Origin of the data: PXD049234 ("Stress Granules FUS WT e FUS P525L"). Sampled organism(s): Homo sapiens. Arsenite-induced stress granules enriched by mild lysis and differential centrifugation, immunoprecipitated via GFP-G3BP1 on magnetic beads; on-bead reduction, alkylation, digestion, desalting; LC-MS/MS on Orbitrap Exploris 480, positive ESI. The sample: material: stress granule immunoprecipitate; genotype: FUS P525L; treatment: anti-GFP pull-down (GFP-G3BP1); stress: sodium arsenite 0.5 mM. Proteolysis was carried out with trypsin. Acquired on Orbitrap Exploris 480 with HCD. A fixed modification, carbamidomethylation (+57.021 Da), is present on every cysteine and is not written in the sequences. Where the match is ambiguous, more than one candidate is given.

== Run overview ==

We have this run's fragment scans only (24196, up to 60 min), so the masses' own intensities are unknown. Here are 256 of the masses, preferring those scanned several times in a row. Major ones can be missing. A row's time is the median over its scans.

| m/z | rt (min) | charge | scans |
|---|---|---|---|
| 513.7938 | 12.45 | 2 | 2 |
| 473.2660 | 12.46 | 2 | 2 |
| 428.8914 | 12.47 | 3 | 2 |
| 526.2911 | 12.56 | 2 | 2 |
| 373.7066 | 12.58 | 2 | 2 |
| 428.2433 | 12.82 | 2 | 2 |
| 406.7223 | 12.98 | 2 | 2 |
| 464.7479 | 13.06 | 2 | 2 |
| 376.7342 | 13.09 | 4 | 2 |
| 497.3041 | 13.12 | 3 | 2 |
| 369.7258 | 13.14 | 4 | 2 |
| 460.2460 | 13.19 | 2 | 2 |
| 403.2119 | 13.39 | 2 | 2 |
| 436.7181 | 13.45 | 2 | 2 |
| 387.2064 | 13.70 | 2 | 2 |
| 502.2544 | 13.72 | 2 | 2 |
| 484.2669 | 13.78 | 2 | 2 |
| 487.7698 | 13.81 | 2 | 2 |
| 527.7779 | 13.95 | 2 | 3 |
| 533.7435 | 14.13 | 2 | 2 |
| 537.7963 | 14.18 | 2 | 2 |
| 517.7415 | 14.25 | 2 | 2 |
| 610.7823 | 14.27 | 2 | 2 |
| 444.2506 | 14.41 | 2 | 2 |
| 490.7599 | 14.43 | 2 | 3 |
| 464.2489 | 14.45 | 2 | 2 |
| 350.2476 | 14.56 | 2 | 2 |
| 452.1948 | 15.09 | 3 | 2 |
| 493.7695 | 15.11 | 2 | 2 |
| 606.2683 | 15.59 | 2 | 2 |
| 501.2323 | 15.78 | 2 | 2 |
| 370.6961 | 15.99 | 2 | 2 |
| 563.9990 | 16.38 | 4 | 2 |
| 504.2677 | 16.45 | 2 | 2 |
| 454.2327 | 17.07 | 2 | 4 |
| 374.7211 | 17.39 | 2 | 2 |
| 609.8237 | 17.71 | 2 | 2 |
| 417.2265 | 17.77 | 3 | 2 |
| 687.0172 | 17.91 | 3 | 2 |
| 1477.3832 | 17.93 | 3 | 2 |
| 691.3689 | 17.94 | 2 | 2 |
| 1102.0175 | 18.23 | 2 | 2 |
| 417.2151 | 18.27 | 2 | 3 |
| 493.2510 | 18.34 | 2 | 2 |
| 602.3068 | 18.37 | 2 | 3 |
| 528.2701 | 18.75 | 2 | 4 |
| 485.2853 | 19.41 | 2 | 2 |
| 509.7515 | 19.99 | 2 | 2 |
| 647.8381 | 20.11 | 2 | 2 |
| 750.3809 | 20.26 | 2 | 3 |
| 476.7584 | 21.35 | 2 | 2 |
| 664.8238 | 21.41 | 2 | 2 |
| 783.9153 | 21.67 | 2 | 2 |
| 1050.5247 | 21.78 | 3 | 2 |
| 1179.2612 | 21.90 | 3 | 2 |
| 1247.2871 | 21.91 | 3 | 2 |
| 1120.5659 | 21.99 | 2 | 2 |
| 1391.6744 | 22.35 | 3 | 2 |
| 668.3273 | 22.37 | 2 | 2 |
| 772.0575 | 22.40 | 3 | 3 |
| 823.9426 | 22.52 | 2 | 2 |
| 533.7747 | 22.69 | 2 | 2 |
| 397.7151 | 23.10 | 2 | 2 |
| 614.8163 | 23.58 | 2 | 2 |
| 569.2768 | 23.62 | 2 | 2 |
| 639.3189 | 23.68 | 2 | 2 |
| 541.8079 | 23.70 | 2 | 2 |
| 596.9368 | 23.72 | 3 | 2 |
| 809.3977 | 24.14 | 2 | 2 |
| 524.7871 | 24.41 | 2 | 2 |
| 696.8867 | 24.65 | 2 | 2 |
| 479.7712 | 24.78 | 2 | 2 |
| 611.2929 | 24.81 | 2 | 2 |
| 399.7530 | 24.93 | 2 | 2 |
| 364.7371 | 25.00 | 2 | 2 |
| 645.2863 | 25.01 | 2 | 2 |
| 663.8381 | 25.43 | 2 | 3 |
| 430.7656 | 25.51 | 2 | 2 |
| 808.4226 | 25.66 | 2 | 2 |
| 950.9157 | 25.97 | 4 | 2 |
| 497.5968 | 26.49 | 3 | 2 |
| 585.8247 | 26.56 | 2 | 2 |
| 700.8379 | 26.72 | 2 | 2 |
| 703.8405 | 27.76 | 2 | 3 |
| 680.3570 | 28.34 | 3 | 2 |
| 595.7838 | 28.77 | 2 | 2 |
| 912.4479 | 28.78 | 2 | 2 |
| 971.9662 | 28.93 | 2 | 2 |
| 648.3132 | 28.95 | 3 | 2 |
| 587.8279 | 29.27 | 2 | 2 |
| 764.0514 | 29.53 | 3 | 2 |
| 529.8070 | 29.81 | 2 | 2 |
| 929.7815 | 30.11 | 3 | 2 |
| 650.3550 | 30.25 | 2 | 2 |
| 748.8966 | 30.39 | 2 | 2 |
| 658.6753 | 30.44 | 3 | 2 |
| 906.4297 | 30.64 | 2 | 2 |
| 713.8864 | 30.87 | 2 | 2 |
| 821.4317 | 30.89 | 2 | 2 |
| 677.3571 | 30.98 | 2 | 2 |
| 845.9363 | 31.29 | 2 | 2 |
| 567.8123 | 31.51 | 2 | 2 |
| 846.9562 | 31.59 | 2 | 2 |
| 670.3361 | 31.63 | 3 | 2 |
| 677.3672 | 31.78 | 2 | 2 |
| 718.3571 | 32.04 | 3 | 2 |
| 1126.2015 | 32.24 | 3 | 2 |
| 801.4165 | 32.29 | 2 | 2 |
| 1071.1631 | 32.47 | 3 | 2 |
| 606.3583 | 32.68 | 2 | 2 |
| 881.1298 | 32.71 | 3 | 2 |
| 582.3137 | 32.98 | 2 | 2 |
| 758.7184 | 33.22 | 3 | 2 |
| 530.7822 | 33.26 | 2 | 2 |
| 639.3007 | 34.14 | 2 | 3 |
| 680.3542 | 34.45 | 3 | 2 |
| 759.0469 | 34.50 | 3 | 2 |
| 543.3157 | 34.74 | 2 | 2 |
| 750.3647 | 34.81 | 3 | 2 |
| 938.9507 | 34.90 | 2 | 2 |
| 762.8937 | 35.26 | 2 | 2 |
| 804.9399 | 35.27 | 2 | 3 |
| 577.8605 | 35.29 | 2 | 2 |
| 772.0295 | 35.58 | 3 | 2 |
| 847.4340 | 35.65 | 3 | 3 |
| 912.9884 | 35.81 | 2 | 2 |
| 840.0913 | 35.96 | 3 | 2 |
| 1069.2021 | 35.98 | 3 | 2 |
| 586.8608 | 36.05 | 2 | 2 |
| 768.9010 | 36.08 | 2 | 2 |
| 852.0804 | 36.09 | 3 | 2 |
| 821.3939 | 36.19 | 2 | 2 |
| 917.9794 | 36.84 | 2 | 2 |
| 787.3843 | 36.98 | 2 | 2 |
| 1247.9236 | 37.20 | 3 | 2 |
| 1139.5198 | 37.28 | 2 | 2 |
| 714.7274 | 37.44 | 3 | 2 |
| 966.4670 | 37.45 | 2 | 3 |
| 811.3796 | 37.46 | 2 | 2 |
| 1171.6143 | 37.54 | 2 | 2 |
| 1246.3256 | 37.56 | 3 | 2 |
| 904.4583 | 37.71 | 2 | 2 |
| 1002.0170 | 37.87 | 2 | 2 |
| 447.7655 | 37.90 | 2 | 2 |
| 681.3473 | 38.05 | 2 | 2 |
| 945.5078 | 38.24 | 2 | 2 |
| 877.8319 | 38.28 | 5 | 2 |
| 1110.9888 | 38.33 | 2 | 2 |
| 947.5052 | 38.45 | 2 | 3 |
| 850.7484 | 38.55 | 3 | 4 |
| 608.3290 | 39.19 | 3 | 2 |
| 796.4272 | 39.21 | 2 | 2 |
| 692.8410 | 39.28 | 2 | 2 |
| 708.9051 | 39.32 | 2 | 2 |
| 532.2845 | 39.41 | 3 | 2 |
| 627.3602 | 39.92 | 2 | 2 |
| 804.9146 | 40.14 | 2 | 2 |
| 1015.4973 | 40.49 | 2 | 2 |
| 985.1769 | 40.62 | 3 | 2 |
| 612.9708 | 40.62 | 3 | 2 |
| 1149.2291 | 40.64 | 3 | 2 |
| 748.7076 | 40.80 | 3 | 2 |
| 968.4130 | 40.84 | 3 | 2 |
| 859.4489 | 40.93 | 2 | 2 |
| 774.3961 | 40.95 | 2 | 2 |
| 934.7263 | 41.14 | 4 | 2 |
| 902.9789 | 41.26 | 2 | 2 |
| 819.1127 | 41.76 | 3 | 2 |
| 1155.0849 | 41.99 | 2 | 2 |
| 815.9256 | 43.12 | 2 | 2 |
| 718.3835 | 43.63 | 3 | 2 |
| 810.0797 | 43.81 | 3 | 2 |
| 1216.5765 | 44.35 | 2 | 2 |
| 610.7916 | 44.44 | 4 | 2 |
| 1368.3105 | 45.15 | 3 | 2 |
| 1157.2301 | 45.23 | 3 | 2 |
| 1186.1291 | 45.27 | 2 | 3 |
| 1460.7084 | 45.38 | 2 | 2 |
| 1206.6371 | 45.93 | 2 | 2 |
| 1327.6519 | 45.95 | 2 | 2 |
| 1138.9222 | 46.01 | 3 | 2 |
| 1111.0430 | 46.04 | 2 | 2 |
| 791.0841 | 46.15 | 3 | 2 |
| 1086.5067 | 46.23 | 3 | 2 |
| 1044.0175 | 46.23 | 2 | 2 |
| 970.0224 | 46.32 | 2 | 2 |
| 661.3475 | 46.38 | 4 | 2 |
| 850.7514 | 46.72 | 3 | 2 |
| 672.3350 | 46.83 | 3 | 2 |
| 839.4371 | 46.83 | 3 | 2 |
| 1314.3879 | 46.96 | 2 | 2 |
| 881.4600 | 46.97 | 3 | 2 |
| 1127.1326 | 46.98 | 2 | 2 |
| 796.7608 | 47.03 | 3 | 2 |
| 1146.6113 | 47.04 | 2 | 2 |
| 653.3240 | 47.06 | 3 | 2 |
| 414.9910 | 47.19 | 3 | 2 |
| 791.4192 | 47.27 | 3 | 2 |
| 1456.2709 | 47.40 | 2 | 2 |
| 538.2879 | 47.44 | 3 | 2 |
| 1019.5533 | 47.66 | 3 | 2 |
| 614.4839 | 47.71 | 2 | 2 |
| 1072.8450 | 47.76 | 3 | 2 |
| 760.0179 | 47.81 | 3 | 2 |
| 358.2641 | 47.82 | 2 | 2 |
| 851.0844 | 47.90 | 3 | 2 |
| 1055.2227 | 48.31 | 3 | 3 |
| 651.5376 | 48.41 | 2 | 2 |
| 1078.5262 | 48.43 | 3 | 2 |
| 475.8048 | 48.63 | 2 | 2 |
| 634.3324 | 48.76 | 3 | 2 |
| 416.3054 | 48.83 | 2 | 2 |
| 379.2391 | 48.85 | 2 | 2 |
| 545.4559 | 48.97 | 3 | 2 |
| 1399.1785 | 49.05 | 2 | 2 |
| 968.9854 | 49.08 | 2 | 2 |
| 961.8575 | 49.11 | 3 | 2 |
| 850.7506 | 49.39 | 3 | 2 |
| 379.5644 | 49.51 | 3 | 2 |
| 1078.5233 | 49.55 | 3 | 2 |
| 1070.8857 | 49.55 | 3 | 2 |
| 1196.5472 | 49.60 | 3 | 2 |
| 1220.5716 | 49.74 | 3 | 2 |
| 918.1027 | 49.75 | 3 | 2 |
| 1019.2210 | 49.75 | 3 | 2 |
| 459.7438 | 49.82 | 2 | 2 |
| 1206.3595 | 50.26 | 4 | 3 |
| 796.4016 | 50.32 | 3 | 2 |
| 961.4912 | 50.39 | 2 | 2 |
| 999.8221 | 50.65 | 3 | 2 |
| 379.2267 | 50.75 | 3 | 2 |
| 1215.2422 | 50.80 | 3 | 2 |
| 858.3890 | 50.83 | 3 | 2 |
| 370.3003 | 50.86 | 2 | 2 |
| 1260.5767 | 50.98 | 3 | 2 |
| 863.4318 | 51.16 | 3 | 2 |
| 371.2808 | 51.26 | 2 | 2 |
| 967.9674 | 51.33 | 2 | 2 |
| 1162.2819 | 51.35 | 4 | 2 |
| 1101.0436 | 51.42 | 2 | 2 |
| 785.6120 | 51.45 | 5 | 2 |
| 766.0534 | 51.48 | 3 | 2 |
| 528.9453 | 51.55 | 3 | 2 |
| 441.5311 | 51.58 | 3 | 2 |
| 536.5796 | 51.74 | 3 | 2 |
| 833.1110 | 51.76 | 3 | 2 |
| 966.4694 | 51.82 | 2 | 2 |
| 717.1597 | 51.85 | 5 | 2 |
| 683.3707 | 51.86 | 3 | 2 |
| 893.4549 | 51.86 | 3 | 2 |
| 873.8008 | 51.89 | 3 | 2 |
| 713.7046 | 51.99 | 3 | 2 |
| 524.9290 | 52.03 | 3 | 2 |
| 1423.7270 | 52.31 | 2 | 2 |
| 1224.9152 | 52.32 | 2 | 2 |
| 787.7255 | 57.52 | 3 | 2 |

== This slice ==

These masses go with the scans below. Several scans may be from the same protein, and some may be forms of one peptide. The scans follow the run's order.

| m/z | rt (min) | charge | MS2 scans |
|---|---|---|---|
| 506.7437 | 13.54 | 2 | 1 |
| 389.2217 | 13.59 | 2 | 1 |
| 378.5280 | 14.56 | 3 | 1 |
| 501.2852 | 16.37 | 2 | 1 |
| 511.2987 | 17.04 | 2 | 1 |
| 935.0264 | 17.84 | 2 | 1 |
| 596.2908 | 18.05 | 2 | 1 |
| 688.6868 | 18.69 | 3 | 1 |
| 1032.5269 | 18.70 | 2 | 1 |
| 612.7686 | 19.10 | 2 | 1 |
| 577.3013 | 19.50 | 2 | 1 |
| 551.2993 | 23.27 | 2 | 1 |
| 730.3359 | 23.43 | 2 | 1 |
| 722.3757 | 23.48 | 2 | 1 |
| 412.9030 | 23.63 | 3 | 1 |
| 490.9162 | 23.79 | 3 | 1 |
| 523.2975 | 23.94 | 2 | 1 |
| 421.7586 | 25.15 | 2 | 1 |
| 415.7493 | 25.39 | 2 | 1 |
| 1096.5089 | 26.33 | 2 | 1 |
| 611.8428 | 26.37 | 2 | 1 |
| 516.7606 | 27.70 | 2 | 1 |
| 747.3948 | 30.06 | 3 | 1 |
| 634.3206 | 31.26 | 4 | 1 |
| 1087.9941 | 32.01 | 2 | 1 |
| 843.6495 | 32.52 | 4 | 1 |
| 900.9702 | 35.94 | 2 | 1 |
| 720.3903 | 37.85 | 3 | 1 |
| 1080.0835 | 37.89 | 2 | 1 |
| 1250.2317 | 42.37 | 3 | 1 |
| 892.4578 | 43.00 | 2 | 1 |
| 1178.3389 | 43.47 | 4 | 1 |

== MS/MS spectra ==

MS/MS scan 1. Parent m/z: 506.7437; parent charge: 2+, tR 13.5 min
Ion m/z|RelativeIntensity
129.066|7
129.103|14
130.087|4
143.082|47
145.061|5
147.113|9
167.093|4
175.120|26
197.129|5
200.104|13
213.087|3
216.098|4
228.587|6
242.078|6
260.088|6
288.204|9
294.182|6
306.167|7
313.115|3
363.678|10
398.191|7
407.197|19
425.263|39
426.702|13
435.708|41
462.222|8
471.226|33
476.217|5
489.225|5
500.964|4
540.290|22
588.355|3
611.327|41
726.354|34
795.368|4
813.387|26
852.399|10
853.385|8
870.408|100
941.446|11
Labelled peaks:
175.120 y1+ +R
288.204 y2+ +L
425.263 y3+ +H
540.290 y4+ +D
611.327 y5+ +A
306.167 y5++
726.354 y6+ +D
363.678 y6++
813.387 y7+ +S
407.197 y7++
870.408 y8+ +G
435.708 y8++
941.446 y9+ +A
471.226 y9++
143.082 b2+ +AA
200.104 b3+ +G
398.191 y7-H2O++
852.399 y8-H2O+
853.385 y8-NH3+
426.702 y8-H2O++
462.222 y9-H2O++
129.066 int. AG
145.061 int. GS
216.098 int. AGS
242.078 int. GSD-H2O
260.088 int. GSD
Putative peptide: AAGSDADHLR - almost certain, 99%
Source protein: Pericentrin (PCNT, O95613)

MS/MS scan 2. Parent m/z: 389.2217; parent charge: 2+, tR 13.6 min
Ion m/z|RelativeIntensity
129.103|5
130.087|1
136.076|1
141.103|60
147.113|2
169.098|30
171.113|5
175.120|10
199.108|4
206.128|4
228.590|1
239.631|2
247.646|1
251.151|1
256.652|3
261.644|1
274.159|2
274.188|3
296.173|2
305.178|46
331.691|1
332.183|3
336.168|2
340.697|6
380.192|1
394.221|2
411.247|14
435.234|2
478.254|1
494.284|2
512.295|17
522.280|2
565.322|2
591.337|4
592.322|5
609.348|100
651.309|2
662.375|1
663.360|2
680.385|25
Labelled peaks:
175.120 y1+ +R
274.188 y2+ +V
411.247 y3+ +H
512.295 y4+ +T
256.652 y4++
609.348 y5+ +P
305.178 y5++
680.385 y6+ +A
340.697 y6++
169.098 b2+ +PA
394.221 y3-NH3+
494.284 y4-H2O+
247.646 y4-H2O++
591.337 y5-H2O+
592.322 y5-NH3+
296.173 y5-H2O++
662.375 y6-H2O+
663.360 y6-NH3+
331.691 y6-H2O++
332.183 y6-NH3++
141.103 a2+
171.113 int. PT-CO
199.108 int. PT
336.168 int. PTH
435.234 int. PTHV
Putative peptide: PAPTHVR - almost certain, 99%
Source protein: Neurosecretory protein VGF (VGF, O15240)

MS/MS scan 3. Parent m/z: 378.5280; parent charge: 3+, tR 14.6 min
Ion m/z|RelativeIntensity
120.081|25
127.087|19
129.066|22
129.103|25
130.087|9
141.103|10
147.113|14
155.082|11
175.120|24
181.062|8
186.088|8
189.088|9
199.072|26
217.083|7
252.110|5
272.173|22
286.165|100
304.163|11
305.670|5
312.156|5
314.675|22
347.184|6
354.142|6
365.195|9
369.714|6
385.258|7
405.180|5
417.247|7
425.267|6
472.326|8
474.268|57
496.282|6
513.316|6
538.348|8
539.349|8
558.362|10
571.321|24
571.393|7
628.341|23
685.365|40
Labelled peaks:
147.113 y1+ +K
252.110 b2+ +HN
365.195 b3+ +L
304.163 b5++ +IE
129.103 y1-H2O+
130.087 y1-NH3+
347.184 b3-H2O+
Putative peptide: HNLIEDHQK - highly likely, 90%
Source protein: Pericentrin (PCNT, O95613)

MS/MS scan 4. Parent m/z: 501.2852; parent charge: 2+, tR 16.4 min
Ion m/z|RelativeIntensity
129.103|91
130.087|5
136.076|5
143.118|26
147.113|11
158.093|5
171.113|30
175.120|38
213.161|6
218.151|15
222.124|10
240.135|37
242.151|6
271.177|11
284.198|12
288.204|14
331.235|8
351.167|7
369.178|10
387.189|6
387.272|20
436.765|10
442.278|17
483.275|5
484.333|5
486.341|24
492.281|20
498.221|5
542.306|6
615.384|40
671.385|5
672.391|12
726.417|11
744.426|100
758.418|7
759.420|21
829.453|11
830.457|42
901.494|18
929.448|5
Labelled peaks:
175.120 y1+ +R
288.204 y2+ +L
387.272 y3+ +V
486.341 y4+ +V
615.384 y5+ +E
744.426 y6+ +E
436.765 y7++ +K
387.189 b3+ +EKE
158.093 y1-NH3+
271.177 y2-NH3+
726.417 y6-H2O+
240.135 b2-H2O+
369.178 b3-H2O+
498.221 b4-H2O+
492.281 precursor-H2O++
213.161 int. VL
Putative peptide: EKEEVVLR - almost certain, 99%
Source protein: Pericentrin (PCNT, O95613)
Likely also present: VAASTQPLGR (2+, m/z 500.28): b2+ 171.113, b3+ 242.151, y4+ 442.278, y6+ 671.385, y7+ 758.418, y8+ 829.453

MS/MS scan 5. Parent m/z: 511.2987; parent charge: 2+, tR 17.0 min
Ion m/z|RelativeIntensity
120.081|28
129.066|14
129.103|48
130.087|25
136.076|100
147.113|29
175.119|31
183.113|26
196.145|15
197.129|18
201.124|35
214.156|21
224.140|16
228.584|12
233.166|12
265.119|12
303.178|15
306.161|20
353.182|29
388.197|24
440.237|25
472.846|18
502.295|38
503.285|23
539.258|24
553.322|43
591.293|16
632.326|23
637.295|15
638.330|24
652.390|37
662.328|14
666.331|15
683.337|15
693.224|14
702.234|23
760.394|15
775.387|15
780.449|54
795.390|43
Labelled peaks:
175.119 y1+ +R
303.178 y2+ +Q
440.237 y3+ +H
553.322 y4+ +L
652.390 y5+ +V
780.449 y6+ +Q
224.140 b2-H2O+
353.182 b3-NH3+
214.156 a2+
502.295 precursor-H2O++
Putative peptide: QLQVLHQR - almost certain, 99%
Source protein: Pericentrin (PCNT, O95613)

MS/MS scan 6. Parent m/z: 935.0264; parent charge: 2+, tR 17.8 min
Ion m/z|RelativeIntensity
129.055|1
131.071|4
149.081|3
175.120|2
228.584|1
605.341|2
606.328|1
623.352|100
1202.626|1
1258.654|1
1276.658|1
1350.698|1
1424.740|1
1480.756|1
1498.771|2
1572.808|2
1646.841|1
Labelled peaks: nothing assigned
Putative peptide: unidentified

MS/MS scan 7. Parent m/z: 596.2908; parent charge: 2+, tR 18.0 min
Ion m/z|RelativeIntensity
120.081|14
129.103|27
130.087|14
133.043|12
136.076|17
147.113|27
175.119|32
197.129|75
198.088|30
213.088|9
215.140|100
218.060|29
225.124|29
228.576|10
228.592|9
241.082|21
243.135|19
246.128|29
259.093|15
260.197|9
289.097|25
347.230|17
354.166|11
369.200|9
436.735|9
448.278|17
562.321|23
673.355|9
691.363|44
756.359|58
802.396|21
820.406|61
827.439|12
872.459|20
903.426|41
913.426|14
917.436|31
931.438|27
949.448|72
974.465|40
Labelled peaks:
147.113 y1+ +K
260.197 y2+ +L
347.230 y3+ +S
448.278 y4+ +T
562.321 y5+ +N
691.363 y6+ +E
820.406 y7+ +E
949.448 y8+ +E
243.135 b2+ +EL
129.103 y1-H2O+
130.087 y1-NH3+
673.355 y6-H2O+
802.396 y7-H2O+
931.438 y8-H2O+
225.124 b2-H2O+
354.166 b3-H2O+
215.140 a2+
241.082 int. EE-H2O
259.093 int. EE
Putative peptide: ELEEENTSLK - almost certain, 99%
Source protein: Pericentrin (PCNT, O95613)

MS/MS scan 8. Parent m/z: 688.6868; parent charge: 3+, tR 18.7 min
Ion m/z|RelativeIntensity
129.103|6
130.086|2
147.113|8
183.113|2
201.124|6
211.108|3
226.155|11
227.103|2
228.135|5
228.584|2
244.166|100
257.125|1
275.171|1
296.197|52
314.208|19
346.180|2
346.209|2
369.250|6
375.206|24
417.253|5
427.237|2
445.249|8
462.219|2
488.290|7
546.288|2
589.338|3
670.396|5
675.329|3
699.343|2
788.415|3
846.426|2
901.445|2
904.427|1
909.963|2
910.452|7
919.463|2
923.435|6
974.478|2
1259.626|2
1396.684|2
Labelled peaks:
147.113 y1+ +K
275.171 y2+ +Q
346.209 y3+ +A
546.288 y5+ +AE
675.329 y6+ +E
788.415 y7+ +L
1259.626 y11+
1396.684 y12+ +H
228.135 b2+ +VQ
129.103 y1-H2O+
130.086 y1-NH3+
846.426 y15-NH3++
909.963 y16-H2O++
910.452 y16-NH3++
974.478 y17-NH3++
211.108 b2-NH3+
Putative peptide: VQQQALHSQQQLEAEAQK - highly likely, 90%
Source protein: Pericentrin (PCNT, O95613)

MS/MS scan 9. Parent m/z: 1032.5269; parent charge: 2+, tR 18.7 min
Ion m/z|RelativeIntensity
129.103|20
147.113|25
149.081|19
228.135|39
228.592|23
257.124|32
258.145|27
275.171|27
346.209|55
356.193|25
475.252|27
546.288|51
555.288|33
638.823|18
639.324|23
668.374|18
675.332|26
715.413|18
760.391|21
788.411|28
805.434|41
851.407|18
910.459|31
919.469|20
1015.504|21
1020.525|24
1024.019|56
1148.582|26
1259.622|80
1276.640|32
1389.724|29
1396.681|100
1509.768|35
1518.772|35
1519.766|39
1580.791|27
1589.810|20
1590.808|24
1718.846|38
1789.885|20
Same neutral mass as scan 8, at another charge and at about the same time. Shared peaks include scan 8's y1+, y2+, y3+, y5+, y6+, y7+, y11+ and y12+.
Labelled peaks:
147.113 y1+ +K
275.171 y2+ +Q
346.209 y3+ +A
475.252 y4+ +E
546.288 y5+ +A
675.332 y6+ +E
788.411 y7+ +L
1259.622 y11+
1396.681 y12+ +H
1509.768 y13+ +L
1580.791 y14+ +A
228.135 b2+ +VQ
356.193 b3+ +Q
555.288 b5+ +QA
668.374 b6+ +L
805.434 b7+ +H
1020.525 b9+ +SQ
1148.582 b10+ +Q
1276.640 b11+ +Q
638.823 b11++
1389.724 b12+ +L
1518.772 b13+ +E
1589.810 b14+ +A
1718.846 b15+ +E
1789.885 b16+ +A
129.103 y1-H2O+
258.145 y2-NH3+
910.459 y16-NH3++
851.407 b15-NH3++
1024.019 precursor-NH3++
257.124 int. QQ
639.324 b11++ 13C
1519.766 b13+ 13C
1590.808 b14+ 13C
Putative peptide: VQQQALHSQQQLEAEAQK - almost certain, 99%
Source protein: Pericentrin (PCNT, O95613)

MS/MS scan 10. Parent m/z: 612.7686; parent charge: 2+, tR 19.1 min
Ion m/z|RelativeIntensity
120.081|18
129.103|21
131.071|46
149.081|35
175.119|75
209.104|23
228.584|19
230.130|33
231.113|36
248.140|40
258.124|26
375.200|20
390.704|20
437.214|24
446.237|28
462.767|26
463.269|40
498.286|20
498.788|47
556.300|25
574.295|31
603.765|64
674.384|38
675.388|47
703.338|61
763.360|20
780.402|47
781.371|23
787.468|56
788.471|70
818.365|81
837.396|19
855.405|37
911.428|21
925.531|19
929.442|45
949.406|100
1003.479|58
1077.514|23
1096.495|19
Labelled peaks:
175.119 y1+ +R
375.200 y3+ +AE
446.237 y4+ +A
574.295 y5+ +Q
703.338 y6+ +E
818.365 y7+ +D
949.406 y8+ +M
258.124 b2-H2O+
248.140 a2+
603.765 precursor-H2O++
120.081 immonium F
Putative peptide: QFMDEQAAER - almost certain, 99%
Source protein: Pericentrin (PCNT, O95613)

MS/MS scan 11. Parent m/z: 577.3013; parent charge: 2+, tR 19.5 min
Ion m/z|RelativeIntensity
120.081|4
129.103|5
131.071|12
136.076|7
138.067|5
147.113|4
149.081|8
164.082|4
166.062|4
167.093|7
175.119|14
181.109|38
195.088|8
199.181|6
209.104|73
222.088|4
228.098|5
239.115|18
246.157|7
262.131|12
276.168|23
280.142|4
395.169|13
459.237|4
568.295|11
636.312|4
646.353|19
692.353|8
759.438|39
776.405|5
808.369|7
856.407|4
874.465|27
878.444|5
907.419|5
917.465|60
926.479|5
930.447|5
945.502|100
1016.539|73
Labelled peaks:
175.119 y1+ +R
276.168 y2+ +T
646.353 y6+
759.438 y7+ +L
874.465 y8+ +D
945.502 y9+ +A
1016.539 y10+ +A
209.104 b2+ +HA
280.142 b3+ +A
395.169 b4+ +D
636.312 b7+ +LGA
878.444 b9+ +LE
262.131 b3-H2O+
181.109 a2+
568.295 precursor-H2O++
Putative peptide: HAADLGALETR - almost certain, 99%
Source protein: Pericentrin (PCNT, O95613)

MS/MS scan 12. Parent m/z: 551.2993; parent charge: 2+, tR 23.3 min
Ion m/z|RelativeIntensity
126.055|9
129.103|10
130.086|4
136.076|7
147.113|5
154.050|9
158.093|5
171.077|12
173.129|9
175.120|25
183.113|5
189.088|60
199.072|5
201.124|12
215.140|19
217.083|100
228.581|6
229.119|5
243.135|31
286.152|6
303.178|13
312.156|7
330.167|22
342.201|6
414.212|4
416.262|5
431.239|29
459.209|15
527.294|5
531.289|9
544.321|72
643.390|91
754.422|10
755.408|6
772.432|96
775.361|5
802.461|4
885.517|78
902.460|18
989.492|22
Labelled peaks:
175.120 y1+ +R
303.178 y2+ +Q
431.239 y3+ +Q
544.321 y4+ +L
643.390 y5+ +V
772.432 y6+ +E
885.517 y7+ +L
217.083 b2+ +SE
330.167 b3+ +L
459.209 b4+ +E
158.093 y1-NH3+
286.152 y2-NH3+
414.212 y3-NH3+
527.294 y4-NH3+
754.422 y6-H2O+
755.408 y6-NH3+
199.072 b2-H2O+
312.156 b3-H2O+
189.088 a2+
201.124 int. EV-CO
215.140 int. EL-CO
229.119 int. EV
243.135 int. EL
342.201 int. LEV
Putative peptide: SELEVLQQR - almost certain, 99%
Source protein: Pericentrin (PCNT, O95613)

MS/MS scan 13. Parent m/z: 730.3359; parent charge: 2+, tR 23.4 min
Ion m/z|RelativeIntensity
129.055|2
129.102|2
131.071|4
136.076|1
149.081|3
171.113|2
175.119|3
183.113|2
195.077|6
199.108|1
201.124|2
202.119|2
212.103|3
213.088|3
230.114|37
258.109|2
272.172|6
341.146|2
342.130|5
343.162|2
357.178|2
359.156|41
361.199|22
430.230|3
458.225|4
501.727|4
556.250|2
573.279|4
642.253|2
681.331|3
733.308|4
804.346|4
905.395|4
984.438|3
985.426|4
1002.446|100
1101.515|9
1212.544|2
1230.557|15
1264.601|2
Labelled peaks:
175.119 y1+ +R
361.199 y2+ +W
573.279 y4+ +PD
733.308 y5+ +C
804.346 y6+ +A
905.395 y7+ +T
1002.446 y8+ +P
501.727 y8++
1101.515 y9+ +V
1230.557 y10+ +E
230.114 b2+ +TQ
359.156 b3+ +E
458.225 b4+ +V
984.438 b9+
556.250 y4-NH3+
985.426 y8-NH3+
1212.544 y10-H2O+
212.103 b2-H2O+
213.088 b2-NH3+
341.146 b3-H2O+
342.130 b3-NH3+
202.119 a2+
430.230 a4+
171.113 int. PT-CO
199.108 int. PT
258.109 int. QE
357.178 int. QEV
642.253 int. PTACPD
Putative peptide: TQEVPTACPDWR - almost certain, 99%
Source protein: Pericentrin (PCNT, O95613)

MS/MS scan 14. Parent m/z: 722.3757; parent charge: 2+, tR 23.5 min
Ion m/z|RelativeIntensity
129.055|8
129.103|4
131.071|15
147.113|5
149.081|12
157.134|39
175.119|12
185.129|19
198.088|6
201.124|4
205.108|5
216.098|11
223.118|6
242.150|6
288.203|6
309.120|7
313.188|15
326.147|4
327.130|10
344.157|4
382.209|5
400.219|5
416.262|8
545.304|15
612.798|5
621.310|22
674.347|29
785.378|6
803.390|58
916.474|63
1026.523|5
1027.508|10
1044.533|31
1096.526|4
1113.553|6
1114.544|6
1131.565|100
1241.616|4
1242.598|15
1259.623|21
Labelled peaks:
175.119 y1+ +R
288.203 y2+ +L
416.262 y3+ +Q
545.304 y4+ +E
674.347 y5+ +E
803.390 y6+ +E
916.474 y7+ +L
1044.533 y8+ +Q
1131.565 y9+ +S
1259.623 y10+ +Q
185.129 b2+ +AL
313.188 b3+ +Q
400.219 b4+ +S
785.378 y6-H2O+
1026.523 y8-H2O+
1027.508 y8-NH3+
1113.553 y9-H2O+
1114.544 y9-NH3+
1241.616 y10-H2O+
1242.598 y10-NH3+
621.310 y10-H2O++
382.209 b4-H2O+
157.134 a2+
198.088 int. QS-H2O
216.098 int. QS
242.150 int. LQ
326.147 int. QSQ-H2O
344.157 int. QSQ
Putative peptide: ALQSQLEEEQLR - almost certain, 99%
Source protein: Pericentrin (PCNT, O95613)

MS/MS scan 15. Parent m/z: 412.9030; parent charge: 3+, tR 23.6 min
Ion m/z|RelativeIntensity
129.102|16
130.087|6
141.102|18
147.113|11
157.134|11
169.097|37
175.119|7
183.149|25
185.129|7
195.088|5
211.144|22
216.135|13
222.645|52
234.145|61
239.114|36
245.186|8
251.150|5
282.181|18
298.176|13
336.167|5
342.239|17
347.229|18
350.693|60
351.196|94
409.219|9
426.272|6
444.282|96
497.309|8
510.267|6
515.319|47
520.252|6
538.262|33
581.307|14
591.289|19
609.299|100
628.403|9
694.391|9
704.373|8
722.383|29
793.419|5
Labelled peaks:
147.113 y1+ +K
234.145 y2+ +S
347.229 y3+ +L
444.282 y4+ +P
222.645 y4++
515.319 y5+ +A
628.403 y6+ +L
239.114 b2+ +TH
409.219 b4+ +LG
538.262 b5+ +E
609.299 b6+ +A
722.383 b7+ +L
793.419 b8+ +A
129.102 y1-H2O+
130.087 y1-NH3+
216.135 y2-H2O+
426.272 y4-H2O+
497.309 y5-H2O+
520.252 b5-H2O+
591.289 b6-H2O+
704.373 b7-H2O+
510.267 a5+
581.307 a6+
694.391 a7+
141.102 int. AP-CO
157.134 int. AL-CO
169.097 int. AP
183.149 int. PL-CO
185.129 int. AL
211.144 int. PL
251.150 int. HL
282.181 int. LAP
298.176 int. PLS
Putative peptide: THLGEALAPLSK - almost certain, 99%
Source protein: Neurosecretory protein VGF (VGF, O15240)

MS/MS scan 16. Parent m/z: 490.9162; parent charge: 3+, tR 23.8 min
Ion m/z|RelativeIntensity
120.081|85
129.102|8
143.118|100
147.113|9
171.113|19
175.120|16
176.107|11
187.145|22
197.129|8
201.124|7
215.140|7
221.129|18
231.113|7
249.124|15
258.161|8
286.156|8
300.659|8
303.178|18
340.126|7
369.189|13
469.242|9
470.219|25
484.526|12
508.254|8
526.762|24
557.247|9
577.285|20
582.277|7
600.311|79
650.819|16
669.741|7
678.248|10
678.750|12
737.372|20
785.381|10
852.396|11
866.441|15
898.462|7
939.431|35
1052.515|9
Labelled peaks:
175.120 y1+ +R
303.178 y2+ +Q
600.311 y5+ +PAE
300.659 y5++
737.372 y6+ +H
369.189 y6++
852.396 y7+ +D
939.431 y8+ +S
470.219 y8++
1052.515 y9+ +I
526.762 y9++
577.285 y10++ +T
650.819 y11++ +F
171.113 b2+ +GI
143.118 a2+
187.145 int. TI-CO
197.129 int. TI-H2O
201.124 int. IS
215.140 int. TI
221.129 int. FT-CO
231.113 int. FT-H2O
249.124 int. FT
340.126 int. SDH
120.081 immonium F
Putative peptide: GIFTISDHPAEQR - almost certain, 99%
Source protein: Pericentrin (PCNT, O95613)

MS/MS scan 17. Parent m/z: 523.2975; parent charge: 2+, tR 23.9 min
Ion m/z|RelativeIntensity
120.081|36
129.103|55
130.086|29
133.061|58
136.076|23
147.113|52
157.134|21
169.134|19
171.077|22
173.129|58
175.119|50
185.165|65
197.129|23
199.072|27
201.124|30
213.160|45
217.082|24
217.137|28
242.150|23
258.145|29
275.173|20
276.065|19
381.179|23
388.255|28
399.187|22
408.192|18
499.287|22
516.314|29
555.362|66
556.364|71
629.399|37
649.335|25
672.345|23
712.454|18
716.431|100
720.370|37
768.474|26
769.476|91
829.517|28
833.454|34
Labelled peaks:
147.113 y1+ +K
275.173 y2+ +Q
388.255 y3+ +L
516.314 y4+ +Q
629.399 y5+ +L
716.431 y6+ +S
829.517 y7+ +L
217.082 b2+ +ES
129.103 y1-H2O+
130.086 y1-NH3+
258.145 y2-NH3+
499.287 y4-NH3+
199.072 b2-H2O+
399.187 b4-H2O+
Putative peptide: ESLSLQLQK - almost certain, 99%
Source protein: Pericentrin (PCNT, O95613)

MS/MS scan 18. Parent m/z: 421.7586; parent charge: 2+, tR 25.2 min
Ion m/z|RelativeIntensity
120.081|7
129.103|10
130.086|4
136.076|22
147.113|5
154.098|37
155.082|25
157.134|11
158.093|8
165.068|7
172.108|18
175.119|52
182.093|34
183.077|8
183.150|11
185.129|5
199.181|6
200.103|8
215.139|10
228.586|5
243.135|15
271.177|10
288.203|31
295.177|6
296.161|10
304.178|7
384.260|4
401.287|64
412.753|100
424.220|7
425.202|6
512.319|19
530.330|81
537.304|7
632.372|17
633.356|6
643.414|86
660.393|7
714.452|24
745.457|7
Labelled peaks:
175.119 y1+ +R
288.203 y2+ +L
401.287 y3+ +L
530.330 y4+ +E
643.414 y5+ +L
714.452 y6+ +A
200.103 b2+ +QA
158.093 y1-NH3+
271.177 y2-NH3+
384.260 y3-NH3+
512.319 y4-H2O+
182.093 b2-H2O+
183.077 b2-NH3+
295.177 b3-H2O+
296.161 b3-NH3+
424.220 b4-H2O+
425.202 b4-NH3+
537.304 b5-H2O+
172.108 a2+
412.753 precursor-H2O++
157.134 int. AL-CO
185.129 int. AL
215.139 int. LE-CO
243.135 int. LE
Putative peptide: QALELLR - almost certain, 98%
Source protein: Pericentrin (PCNT, O95613) (or a close relative)

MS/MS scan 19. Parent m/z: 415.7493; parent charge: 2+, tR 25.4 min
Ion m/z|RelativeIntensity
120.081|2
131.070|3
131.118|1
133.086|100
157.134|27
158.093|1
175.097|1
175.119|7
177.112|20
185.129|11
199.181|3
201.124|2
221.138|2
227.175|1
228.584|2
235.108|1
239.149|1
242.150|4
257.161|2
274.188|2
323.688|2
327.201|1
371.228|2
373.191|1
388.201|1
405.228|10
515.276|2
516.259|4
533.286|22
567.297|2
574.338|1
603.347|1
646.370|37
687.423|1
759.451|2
Labelled peaks:
175.119 y1+ +R
274.188 y2+ +V
405.228 y3+ +M
533.286 y4+ +Q
646.370 y5+ +L
323.688 y5++
759.451 y6+ +L
185.129 b2+ +AL
158.093 y1-NH3+
257.161 y2-NH3+
388.201 y3-NH3+
515.276 y4-H2O+
516.259 y4-NH3+
157.134 a2+
199.181 int. LL-CO
227.175 int. LL
242.150 int. LQ
373.191 int. LQM
Putative peptide: ALLQMVR - highly likely, 90% or AIIQMVR - less likely, 10%
Source protein: Pericentrin (PCNT, O95613) (or a close relative)

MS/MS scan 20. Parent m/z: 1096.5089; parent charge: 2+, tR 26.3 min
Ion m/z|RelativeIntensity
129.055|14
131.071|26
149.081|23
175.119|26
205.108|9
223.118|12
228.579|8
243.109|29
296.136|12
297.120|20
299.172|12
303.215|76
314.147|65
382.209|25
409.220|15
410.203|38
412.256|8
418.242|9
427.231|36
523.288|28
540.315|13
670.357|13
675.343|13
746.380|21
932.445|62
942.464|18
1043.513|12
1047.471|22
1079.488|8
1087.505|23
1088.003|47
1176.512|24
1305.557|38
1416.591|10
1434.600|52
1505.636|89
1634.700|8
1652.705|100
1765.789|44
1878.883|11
Labelled peaks:
175.119 y1+ +R
303.215 y2+ +K
418.242 y3+ +D
675.343 y6+ +GAE
746.380 y7+ +A
932.445 y9+ +GE
1047.471 y10+ +D
1176.512 y11+ +E
1305.557 y12+ +E
1434.600 y13+ +E
1505.636 y14+ +A
1652.705 y15+ +F
1765.789 y16+ +L
1878.883 y17+ +L
243.109 b2+ +QN
314.147 b3+ +A
427.231 b4+ +L
540.315 b5+ +L
1416.591 y13-H2O+
1634.700 y15-H2O+
296.136 b3-H2O+
297.120 b3-NH3+
409.220 b4-H2O+
410.203 b4-NH3+
523.288 b5-NH3+
670.357 b6-NH3+
1087.505 precursor-H2O++
1088.003 precursor-NH3++
299.172 int. NAL
412.256 int. NALL
Putative peptide: QNALLFAEEEDGEAGAEDKR - almost certain, 99%
Source protein: Neurosecretory protein VGF (VGF, O15240)

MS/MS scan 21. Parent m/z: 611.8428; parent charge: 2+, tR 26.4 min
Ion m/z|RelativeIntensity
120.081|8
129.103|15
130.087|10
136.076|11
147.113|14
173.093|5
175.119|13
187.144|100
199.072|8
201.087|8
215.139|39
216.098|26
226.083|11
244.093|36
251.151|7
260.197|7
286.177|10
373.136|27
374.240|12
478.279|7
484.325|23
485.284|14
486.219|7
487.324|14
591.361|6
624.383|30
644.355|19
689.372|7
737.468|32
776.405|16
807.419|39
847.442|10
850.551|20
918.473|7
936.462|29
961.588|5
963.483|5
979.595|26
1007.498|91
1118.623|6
Labelled peaks:
147.113 y1+ +K
260.197 y2+ +L
374.240 y3+ +N
487.324 y4+ +L
624.383 y5+ +H
737.468 y6+ +L
850.551 y7+ +I
979.595 y8+ +E
244.093 b2+ +NE
373.136 b3+ +E
486.219 b4+ +I
963.483 b8+
129.103 y1-H2O+
130.087 y1-NH3+
961.588 y8-H2O+
226.083 b2-H2O+
216.098 a2+
478.279 int. LHLN
Putative peptide: NEEILHLNLK - almost certain, 99%
Source protein: Pericentrin (PCNT, O95613)

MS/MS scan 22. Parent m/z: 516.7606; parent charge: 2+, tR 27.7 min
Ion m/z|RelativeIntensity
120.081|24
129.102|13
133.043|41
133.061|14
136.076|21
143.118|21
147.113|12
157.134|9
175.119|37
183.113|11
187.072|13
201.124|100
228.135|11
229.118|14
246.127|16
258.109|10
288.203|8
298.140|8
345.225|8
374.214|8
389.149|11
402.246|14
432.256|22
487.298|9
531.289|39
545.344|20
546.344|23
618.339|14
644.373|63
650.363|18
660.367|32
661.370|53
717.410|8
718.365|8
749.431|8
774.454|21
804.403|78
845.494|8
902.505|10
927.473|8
Labelled peaks:
175.119 y1+ +R
288.203 y2+ +L
402.246 y3+ +N
531.289 y4+ +E
644.373 y5+ +L
804.403 y6+ +C
229.118 b2+ +DL
389.149 b3+ +C
201.124 a2+
228.135 int. NL
133.043 immonium C(cam)
Putative peptide: DLCLENLR - almost certain, 99%
Source protein: Pericentrin (PCNT, O95613)

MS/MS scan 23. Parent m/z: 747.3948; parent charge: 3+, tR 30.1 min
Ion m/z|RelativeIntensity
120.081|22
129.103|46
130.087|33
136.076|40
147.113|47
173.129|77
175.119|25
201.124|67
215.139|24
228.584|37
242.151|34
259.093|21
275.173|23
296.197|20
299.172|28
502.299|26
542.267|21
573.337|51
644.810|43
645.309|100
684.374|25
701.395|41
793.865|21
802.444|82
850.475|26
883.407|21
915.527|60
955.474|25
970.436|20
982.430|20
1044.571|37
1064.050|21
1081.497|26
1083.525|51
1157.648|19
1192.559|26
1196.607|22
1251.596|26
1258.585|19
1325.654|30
Labelled peaks:
147.113 y1+ +K
275.173 y2+ +Q
502.299 y4+ +NL
573.337 y5+ +A
701.395 y6+ +Q
802.444 y7+ +T
915.527 y8+ +L
1044.571 y9+ +E
1157.648 y10+ +L
1064.050 y19++
201.124 b2+ +LS
955.474 b9+
1083.525 b10+ +Q
542.267 b10++
1196.607 b11+ +L
1325.654 b12+ +E
129.103 y1-H2O+
130.087 y1-NH3+
684.374 y6-NH3+
296.197 b3-H2O+
173.129 a2+
215.139 int. LT
242.151 int. QL
299.172 int. ANL
Putative peptide: LSLSNMHTAQLELTQANLQK - almost certain, 99%
Source protein: Pericentrin (PCNT, O95613)

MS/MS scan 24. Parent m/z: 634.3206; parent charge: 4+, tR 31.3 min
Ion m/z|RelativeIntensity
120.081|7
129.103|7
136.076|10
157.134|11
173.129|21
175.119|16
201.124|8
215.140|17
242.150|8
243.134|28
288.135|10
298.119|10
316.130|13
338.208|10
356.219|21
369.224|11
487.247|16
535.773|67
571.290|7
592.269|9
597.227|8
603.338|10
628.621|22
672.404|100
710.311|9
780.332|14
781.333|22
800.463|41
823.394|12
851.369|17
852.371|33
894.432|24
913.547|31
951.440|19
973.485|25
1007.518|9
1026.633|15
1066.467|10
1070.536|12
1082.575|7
Labelled peaks:
175.119 y1+ +R
369.224 y3+ +PP
603.338 y5+ +PH
973.485 y9+
487.247 y9++
1070.536 y10+ +P
535.773 y10++
571.290 y11++ +A
597.227 b5+
710.311 b6+ +I
823.394 b7+ +L
894.432 b8+ +A
1007.518 b9+ +L
242.150 int. GLA
Putative peptide: DESHQILALSEGLAPPSGEPHPPR - highly likely, 90%
Source protein: Pericentrin (PCNT, O95613)

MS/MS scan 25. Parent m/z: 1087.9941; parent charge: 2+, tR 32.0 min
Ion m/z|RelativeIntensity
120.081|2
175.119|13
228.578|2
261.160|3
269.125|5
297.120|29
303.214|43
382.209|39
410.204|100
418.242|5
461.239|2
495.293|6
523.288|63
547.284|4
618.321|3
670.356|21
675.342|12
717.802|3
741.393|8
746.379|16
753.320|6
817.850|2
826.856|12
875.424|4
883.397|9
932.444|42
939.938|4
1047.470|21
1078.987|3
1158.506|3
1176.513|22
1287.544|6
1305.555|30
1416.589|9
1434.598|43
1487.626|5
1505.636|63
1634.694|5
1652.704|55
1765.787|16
Against scan 20, the neutral mass is about 17.03 Da lighter. Recurring here: that scan's y9+, y10+, y11+, y12+, y13+, y14+, y15+ and y16+. Moved by the same mass: scan 20's b3+ to 297.120, b4+ to 410.204, b5+ to 523.288.
Labelled peaks:
175.119 y1+ +R
303.214 y2+ +K
418.242 y3+ +D
547.284 y4+ +E
618.321 y5+ +A
675.342 y6+ +G
746.379 y7+ +A
875.424 y8+ +E
932.444 y9+ +G
1047.470 y10+ +D
1176.513 y11+ +E
1305.555 y12+ +E
1434.598 y13+ +E
717.802 y13++
1505.636 y14+ +A
753.320 y14++
1652.704 y15+ +F
826.856 y15++
1765.787 y16+ +L
883.397 y16++
939.938 y17++ +L
297.120 b3+ +(pyro)-QNA
410.204 b4+ +L
523.288 b5+ +L
670.356 b6+ +F
741.393 b7+ +A
1158.506 y11-H2O+
1287.544 y12-H2O+
1416.589 y13-H2O+
1487.626 y14-H2O+
1634.694 y15-H2O+
817.850 y15-H2O++
269.125 a3+
382.209 a4+
495.293 a5+
1078.987 precursor-H2O++
261.160 int. LF
461.239 int. LFAE
120.081 immonium F
Putative peptide: (pyro)-QNALLFAEEEDGEAGAEDKR - almost certain, 99%
Source protein: Neurosecretory protein VGF (VGF, O15240)

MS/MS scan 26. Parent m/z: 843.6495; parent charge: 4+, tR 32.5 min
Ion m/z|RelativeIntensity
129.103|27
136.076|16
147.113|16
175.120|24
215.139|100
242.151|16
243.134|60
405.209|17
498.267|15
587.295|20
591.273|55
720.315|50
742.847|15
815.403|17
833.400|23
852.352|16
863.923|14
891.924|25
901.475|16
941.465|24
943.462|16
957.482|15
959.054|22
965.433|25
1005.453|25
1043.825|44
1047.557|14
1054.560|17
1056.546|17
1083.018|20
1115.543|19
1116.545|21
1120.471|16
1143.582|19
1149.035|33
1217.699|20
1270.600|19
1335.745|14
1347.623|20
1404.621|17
Labelled peaks:
175.120 y1+ +R
405.209 y3+ +TE
591.273 y5+ +AD
720.315 y6+ +E
833.400 y7+ +L
1005.453 y9+ +GD
1120.471 y10+ +D
1347.623 y12+ +VQ
1404.621 y13+ +G
891.924 y16++ +HLQ
941.465 y17++ +V
1083.018 y19++ +PW
1043.825 y28+++
243.134 b2+ +LE
965.433 b9+
863.923 b15++
815.403 y7-H2O+
215.139 a2+
242.151 int. LQ
Putative peptide: LEPSEGHSQELPWVHLQGVQDGDLEADTER - almost certain, 99%
Source protein: Pericentrin (PCNT, O95613)
Likely also present: EGEGGLSLQVEPEWR (2+, m/z 843.41): y4+ 587.295, y7+ 943.462, y8+ 1056.546, y9+ 1143.582

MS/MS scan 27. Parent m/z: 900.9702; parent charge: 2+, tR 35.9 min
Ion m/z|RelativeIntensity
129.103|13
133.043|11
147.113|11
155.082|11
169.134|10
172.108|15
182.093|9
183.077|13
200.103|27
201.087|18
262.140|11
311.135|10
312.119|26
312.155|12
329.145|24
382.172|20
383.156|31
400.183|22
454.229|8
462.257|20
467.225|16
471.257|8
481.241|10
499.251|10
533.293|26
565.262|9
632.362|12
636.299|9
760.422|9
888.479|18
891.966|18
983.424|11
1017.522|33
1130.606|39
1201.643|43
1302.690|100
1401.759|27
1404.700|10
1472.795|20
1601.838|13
Labelled peaks:
147.113 y1+ +K
262.140 y2+ +D
462.257 y4+ +SL
533.293 y5+ +A
632.362 y6+ +V
760.422 y7+ +Q
888.479 y8+ +Q
1017.522 y9+ +E
1130.606 y10+ +L
1201.643 y11+ +A
1302.690 y12+ +T
1401.759 y13+ +V
1472.795 y14+ +A
1601.838 y15+ +E
200.103 b2+ +QA
329.145 b3+ +E
400.183 b4+ +A
499.251 b5+ +V
129.103 y1-H2O+
182.093 b2-H2O+
183.077 b2-NH3+
311.135 b3-H2O+
312.119 b3-NH3+
382.172 b4-H2O+
383.156 b4-NH3+
481.241 b5-H2O+
172.108 a2+
471.257 a5+
891.966 precursor-H2O++
201.087 int. AE
Putative peptide: QAEAVTALEQQVASLDK - almost certain, 99%
Source protein: Pericentrin (PCNT, O95613)

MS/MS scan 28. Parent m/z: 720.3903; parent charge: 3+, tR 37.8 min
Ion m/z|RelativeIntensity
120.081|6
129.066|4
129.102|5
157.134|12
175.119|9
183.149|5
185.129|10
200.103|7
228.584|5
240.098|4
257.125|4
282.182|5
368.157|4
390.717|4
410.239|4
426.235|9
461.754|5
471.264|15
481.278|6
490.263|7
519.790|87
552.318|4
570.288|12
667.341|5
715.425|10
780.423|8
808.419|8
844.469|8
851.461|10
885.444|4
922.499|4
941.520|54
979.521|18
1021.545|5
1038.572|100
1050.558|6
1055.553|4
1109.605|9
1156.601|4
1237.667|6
Labelled peaks:
175.119 y1+ +R
715.425 y5+
844.469 y6+ +E
941.520 y7+ +P
471.264 y7++
1038.572 y8+ +P
519.790 y8++
1109.605 y9+ +A
1237.667 y11+ +GA
185.129 b2+ +AL
570.288 b5+ +EQQ
667.341 b6+ +P
780.423 b7+ +L
851.461 b8+ +A
922.499 b9+ +A
979.521 b10+ +G
1050.558 b11+ +A
1021.545 y8-NH3+
157.134 a2+
129.066 int. AG
200.103 int. AAG
257.125 int. QQ
282.182 int. PLA
410.239 int. QPLA
481.278 int. PLAAGA
Putative peptide: ALEQQPLAAGAAPPELQWLR - almost certain, 99%
Source protein: Pericentrin (PCNT, O95613)

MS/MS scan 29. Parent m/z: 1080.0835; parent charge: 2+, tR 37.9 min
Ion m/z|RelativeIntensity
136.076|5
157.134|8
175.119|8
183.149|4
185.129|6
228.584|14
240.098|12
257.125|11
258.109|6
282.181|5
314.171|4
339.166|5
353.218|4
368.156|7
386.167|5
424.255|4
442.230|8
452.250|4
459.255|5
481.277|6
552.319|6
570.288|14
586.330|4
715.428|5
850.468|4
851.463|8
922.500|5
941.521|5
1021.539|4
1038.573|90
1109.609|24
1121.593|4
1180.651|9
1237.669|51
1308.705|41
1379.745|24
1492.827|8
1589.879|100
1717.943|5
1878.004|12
The same neutral mass as scan 28, in a different charge state and at about the same time. The peaks in common include scan 28's b8+, b9+, y1+, y5+, y7+, y8+, y9+ and y11+.
Labelled peaks:
175.119 y1+ +R
715.428 y5+
941.521 y7+ +PE
1038.573 y8+ +P
1109.609 y9+ +A
1180.651 y10+ +A
1237.669 y11+ +G
1308.705 y12+ +A
1379.745 y13+ +A
1492.827 y14+ +L
1589.879 y15+ +P
1717.943 y16+ +Q
185.129 b2+ +AL
314.171 b3+ +E
442.230 b4+ +Q
570.288 b5+ +Q
851.463 b8+ +PLA
922.500 b9+ +A
1121.593 b12+ +GAA
1021.539 y8-NH3+
850.468 y16-H2O++
157.134 a2+
240.098 int. EQ-H2O
257.125 int. QQ
258.109 int. EQ
282.181 int. PLA
353.218 int. PLAA
368.156 int. EQQ-H2O
386.167 int. EQQ
481.277 int. PLAAGA
Putative peptide: ALEQQPLAAGAAPPELQWLR - almost certain, 99%
Source protein: Pericentrin (PCNT, O95613)

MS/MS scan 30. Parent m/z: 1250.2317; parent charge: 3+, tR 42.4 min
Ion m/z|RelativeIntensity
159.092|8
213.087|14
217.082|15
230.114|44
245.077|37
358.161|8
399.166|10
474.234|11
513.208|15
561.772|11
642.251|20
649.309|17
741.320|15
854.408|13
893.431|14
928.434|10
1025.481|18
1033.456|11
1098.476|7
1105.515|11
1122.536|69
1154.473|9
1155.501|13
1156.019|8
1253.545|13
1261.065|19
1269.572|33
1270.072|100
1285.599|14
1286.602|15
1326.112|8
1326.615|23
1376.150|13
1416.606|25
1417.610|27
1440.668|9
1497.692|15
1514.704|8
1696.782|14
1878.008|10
Labelled peaks:
230.114 y2+ +PN
474.234 y4+ +PF
928.434 y8+
1025.481 y9+ +P
1122.536 y10+ +P
561.772 y10++
1285.599 y11+ +Y
1269.572 y21++
1326.112 y22++ +L
245.077 b2+ +DE
358.161 b3+ +L
1098.476 b9+
213.087 y2-NH3+
1105.515 y10-NH3+
1261.065 y21-NH3++
217.082 a2+
399.166 int. PDW
513.208 int. PDWN
642.251 int. PDWNE
649.309 int. PPGPYH
741.320 int. PDWNEV
159.092 immonium W
1286.602 y11+ 13C
1326.615 y22++ 13C
Putative peptide: DELPDWNEVLPPWDREEDEVYPPGPYHPFPN - highly likely, 90%
Source protein: Neurosecretory protein VGF (VGF, O15240)

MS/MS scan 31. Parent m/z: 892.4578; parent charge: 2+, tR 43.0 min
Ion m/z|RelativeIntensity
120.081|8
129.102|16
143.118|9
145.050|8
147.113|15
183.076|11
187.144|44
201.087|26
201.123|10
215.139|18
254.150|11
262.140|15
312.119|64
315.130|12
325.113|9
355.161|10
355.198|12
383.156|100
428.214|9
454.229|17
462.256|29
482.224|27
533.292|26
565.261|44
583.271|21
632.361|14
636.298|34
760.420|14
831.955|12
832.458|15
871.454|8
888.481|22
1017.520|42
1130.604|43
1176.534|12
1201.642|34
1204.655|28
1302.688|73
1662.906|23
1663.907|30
Compared with scan 27, the neutral mass is about 17.02 Da lighter. The peaks in common include scan 27's y5+, y6+, y7+, y8+, y9+, y10+, y11+ and y12+. Moved by the same mass: that scan's b2+ to 183.076, b3+ to 312.119, b4+ to 383.156, b5+ to 482.224.
Labelled peaks:
147.113 y1+ +K
262.140 y2+ +D
462.256 y4+ +SL
533.292 y5+ +A
632.361 y6+ +V
760.420 y7+ +Q
888.481 y8+ +Q
1017.520 y9+ +E
1130.604 y10+ +L
1201.642 y11+ +A
1302.688 y12+ +T
183.076 b2+ +(pyro)-QA
312.119 b3+ +E
383.156 b4+ +A
482.224 b5+ +V
583.271 b6+ +T
129.102 y1-H2O+
871.454 y8-NH3+
565.261 b6-H2O+
636.298 b7-H2O+
355.161 a4+
454.229 a5+
201.087 int. AE
201.123 int. VT
Putative peptide: (pyro)-QAEAVTALEQQVASLDK - almost certain, 99%
Source protein: Pericentrin (PCNT, O95613)

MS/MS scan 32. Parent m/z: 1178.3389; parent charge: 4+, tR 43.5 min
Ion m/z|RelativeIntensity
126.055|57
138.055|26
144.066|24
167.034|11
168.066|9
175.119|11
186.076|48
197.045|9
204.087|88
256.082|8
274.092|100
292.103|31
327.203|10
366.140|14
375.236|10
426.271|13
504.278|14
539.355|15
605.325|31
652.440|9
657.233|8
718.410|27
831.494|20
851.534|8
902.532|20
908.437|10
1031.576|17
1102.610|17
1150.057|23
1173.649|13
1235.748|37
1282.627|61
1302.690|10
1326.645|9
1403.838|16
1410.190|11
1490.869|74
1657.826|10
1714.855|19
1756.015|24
Labelled peaks: nothing assigned
Putative peptide: unassigned

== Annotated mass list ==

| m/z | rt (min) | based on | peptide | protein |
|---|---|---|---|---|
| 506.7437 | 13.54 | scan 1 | AAGSDADHLR | PCNT |
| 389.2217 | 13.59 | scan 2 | PAPTHVR | VGF |
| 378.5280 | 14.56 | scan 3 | HNLIEDHQK | PCNT |
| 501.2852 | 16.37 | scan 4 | EKEEVVLR | PCNT |
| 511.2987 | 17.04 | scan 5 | QLQVLHQR | PCNT |
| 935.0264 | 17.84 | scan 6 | unknown | - |
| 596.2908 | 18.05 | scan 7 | ELEEENTSLK | PCNT |
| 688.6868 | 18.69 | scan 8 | VQQQALHSQQQLEAEAQK | PCNT |
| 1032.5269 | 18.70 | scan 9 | VQQQALHSQQQLEAEAQK | PCNT |
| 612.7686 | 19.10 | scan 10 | QFMDEQAAER | PCNT |
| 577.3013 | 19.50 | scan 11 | HAADLGALETR | PCNT |
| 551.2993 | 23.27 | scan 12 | SELEVLQQR | PCNT |
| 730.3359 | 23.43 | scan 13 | TQEVPTACPDWR | PCNT |
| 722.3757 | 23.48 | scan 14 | ALQSQLEEEQLR | PCNT |
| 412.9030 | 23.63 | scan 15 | THLGEALAPLSK | VGF |
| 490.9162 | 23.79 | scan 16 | GIFTISDHPAEQR | PCNT |
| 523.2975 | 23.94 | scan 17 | ESLSLQLQK | PCNT |
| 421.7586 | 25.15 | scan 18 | QALELLR | PCNT (or a close relative) |
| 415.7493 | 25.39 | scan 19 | ALLQMVR | PCNT (or a close relative) |
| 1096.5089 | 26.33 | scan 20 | QNALLFAEEEDGEAGAEDKR | VGF |
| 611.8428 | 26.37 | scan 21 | NEEILHLNLK | PCNT |
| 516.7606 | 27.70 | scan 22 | DLCLENLR | PCNT |
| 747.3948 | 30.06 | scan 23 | LSLSNMHTAQLELTQANLQK | PCNT |
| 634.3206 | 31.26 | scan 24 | DESHQILALSEGLAPPSGEPHPPR | PCNT |
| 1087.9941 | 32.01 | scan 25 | (pyro)-QNALLFAEEEDGEAGAEDKR | VGF |
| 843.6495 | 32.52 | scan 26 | LEPSEGHSQELPWVHLQGVQDGDLEADTER | PCNT |
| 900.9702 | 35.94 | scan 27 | QAEAVTALEQQVASLDK | PCNT |
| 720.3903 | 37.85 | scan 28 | ALEQQPLAAGAAPPELQWLR | PCNT |
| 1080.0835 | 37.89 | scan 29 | ALEQQPLAAGAAPPELQWLR | PCNT |
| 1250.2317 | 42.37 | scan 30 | DELPDWNEVLPPWDREEDEVYPPGPYHPFPN | VGF |
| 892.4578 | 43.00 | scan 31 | (pyro)-QAEAVTALEQQVASLDK | PCNT |
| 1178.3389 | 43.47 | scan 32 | unknown | - |

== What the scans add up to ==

- Scans 1, 3, 4, 5, 7, 8, 9, 10, 11, 12, 13, 14, 16, 17, 18, 19, 21, 22, 23, 24, 26, 27, 28, 29 and 31: 22 peptides of Pericentrin (PCNT, O95613). These scans cover residues 196-208, 252-271, 313-320, 355-362, 637-666, 721-729, 953-963, 988-994, 1089-1097, 1121-1129, 1456-1472, 1479-1488, 1673-1682, 1696-1705, 1904-1923, 1932-1939, 2394-2424, 2439-2450, 2664-2675, 2811-2828 and 2960-2969 of its 3336 residues. 2 of the peptides could also come from a close relative.
- Scans 2, 15, 20, 25 and 30: 4 peptides of Neurosecretory protein VGF (VGF, O15240). These scans cover residues 256-267, 400-419, 498-504 and 518-548 of its 615 residues.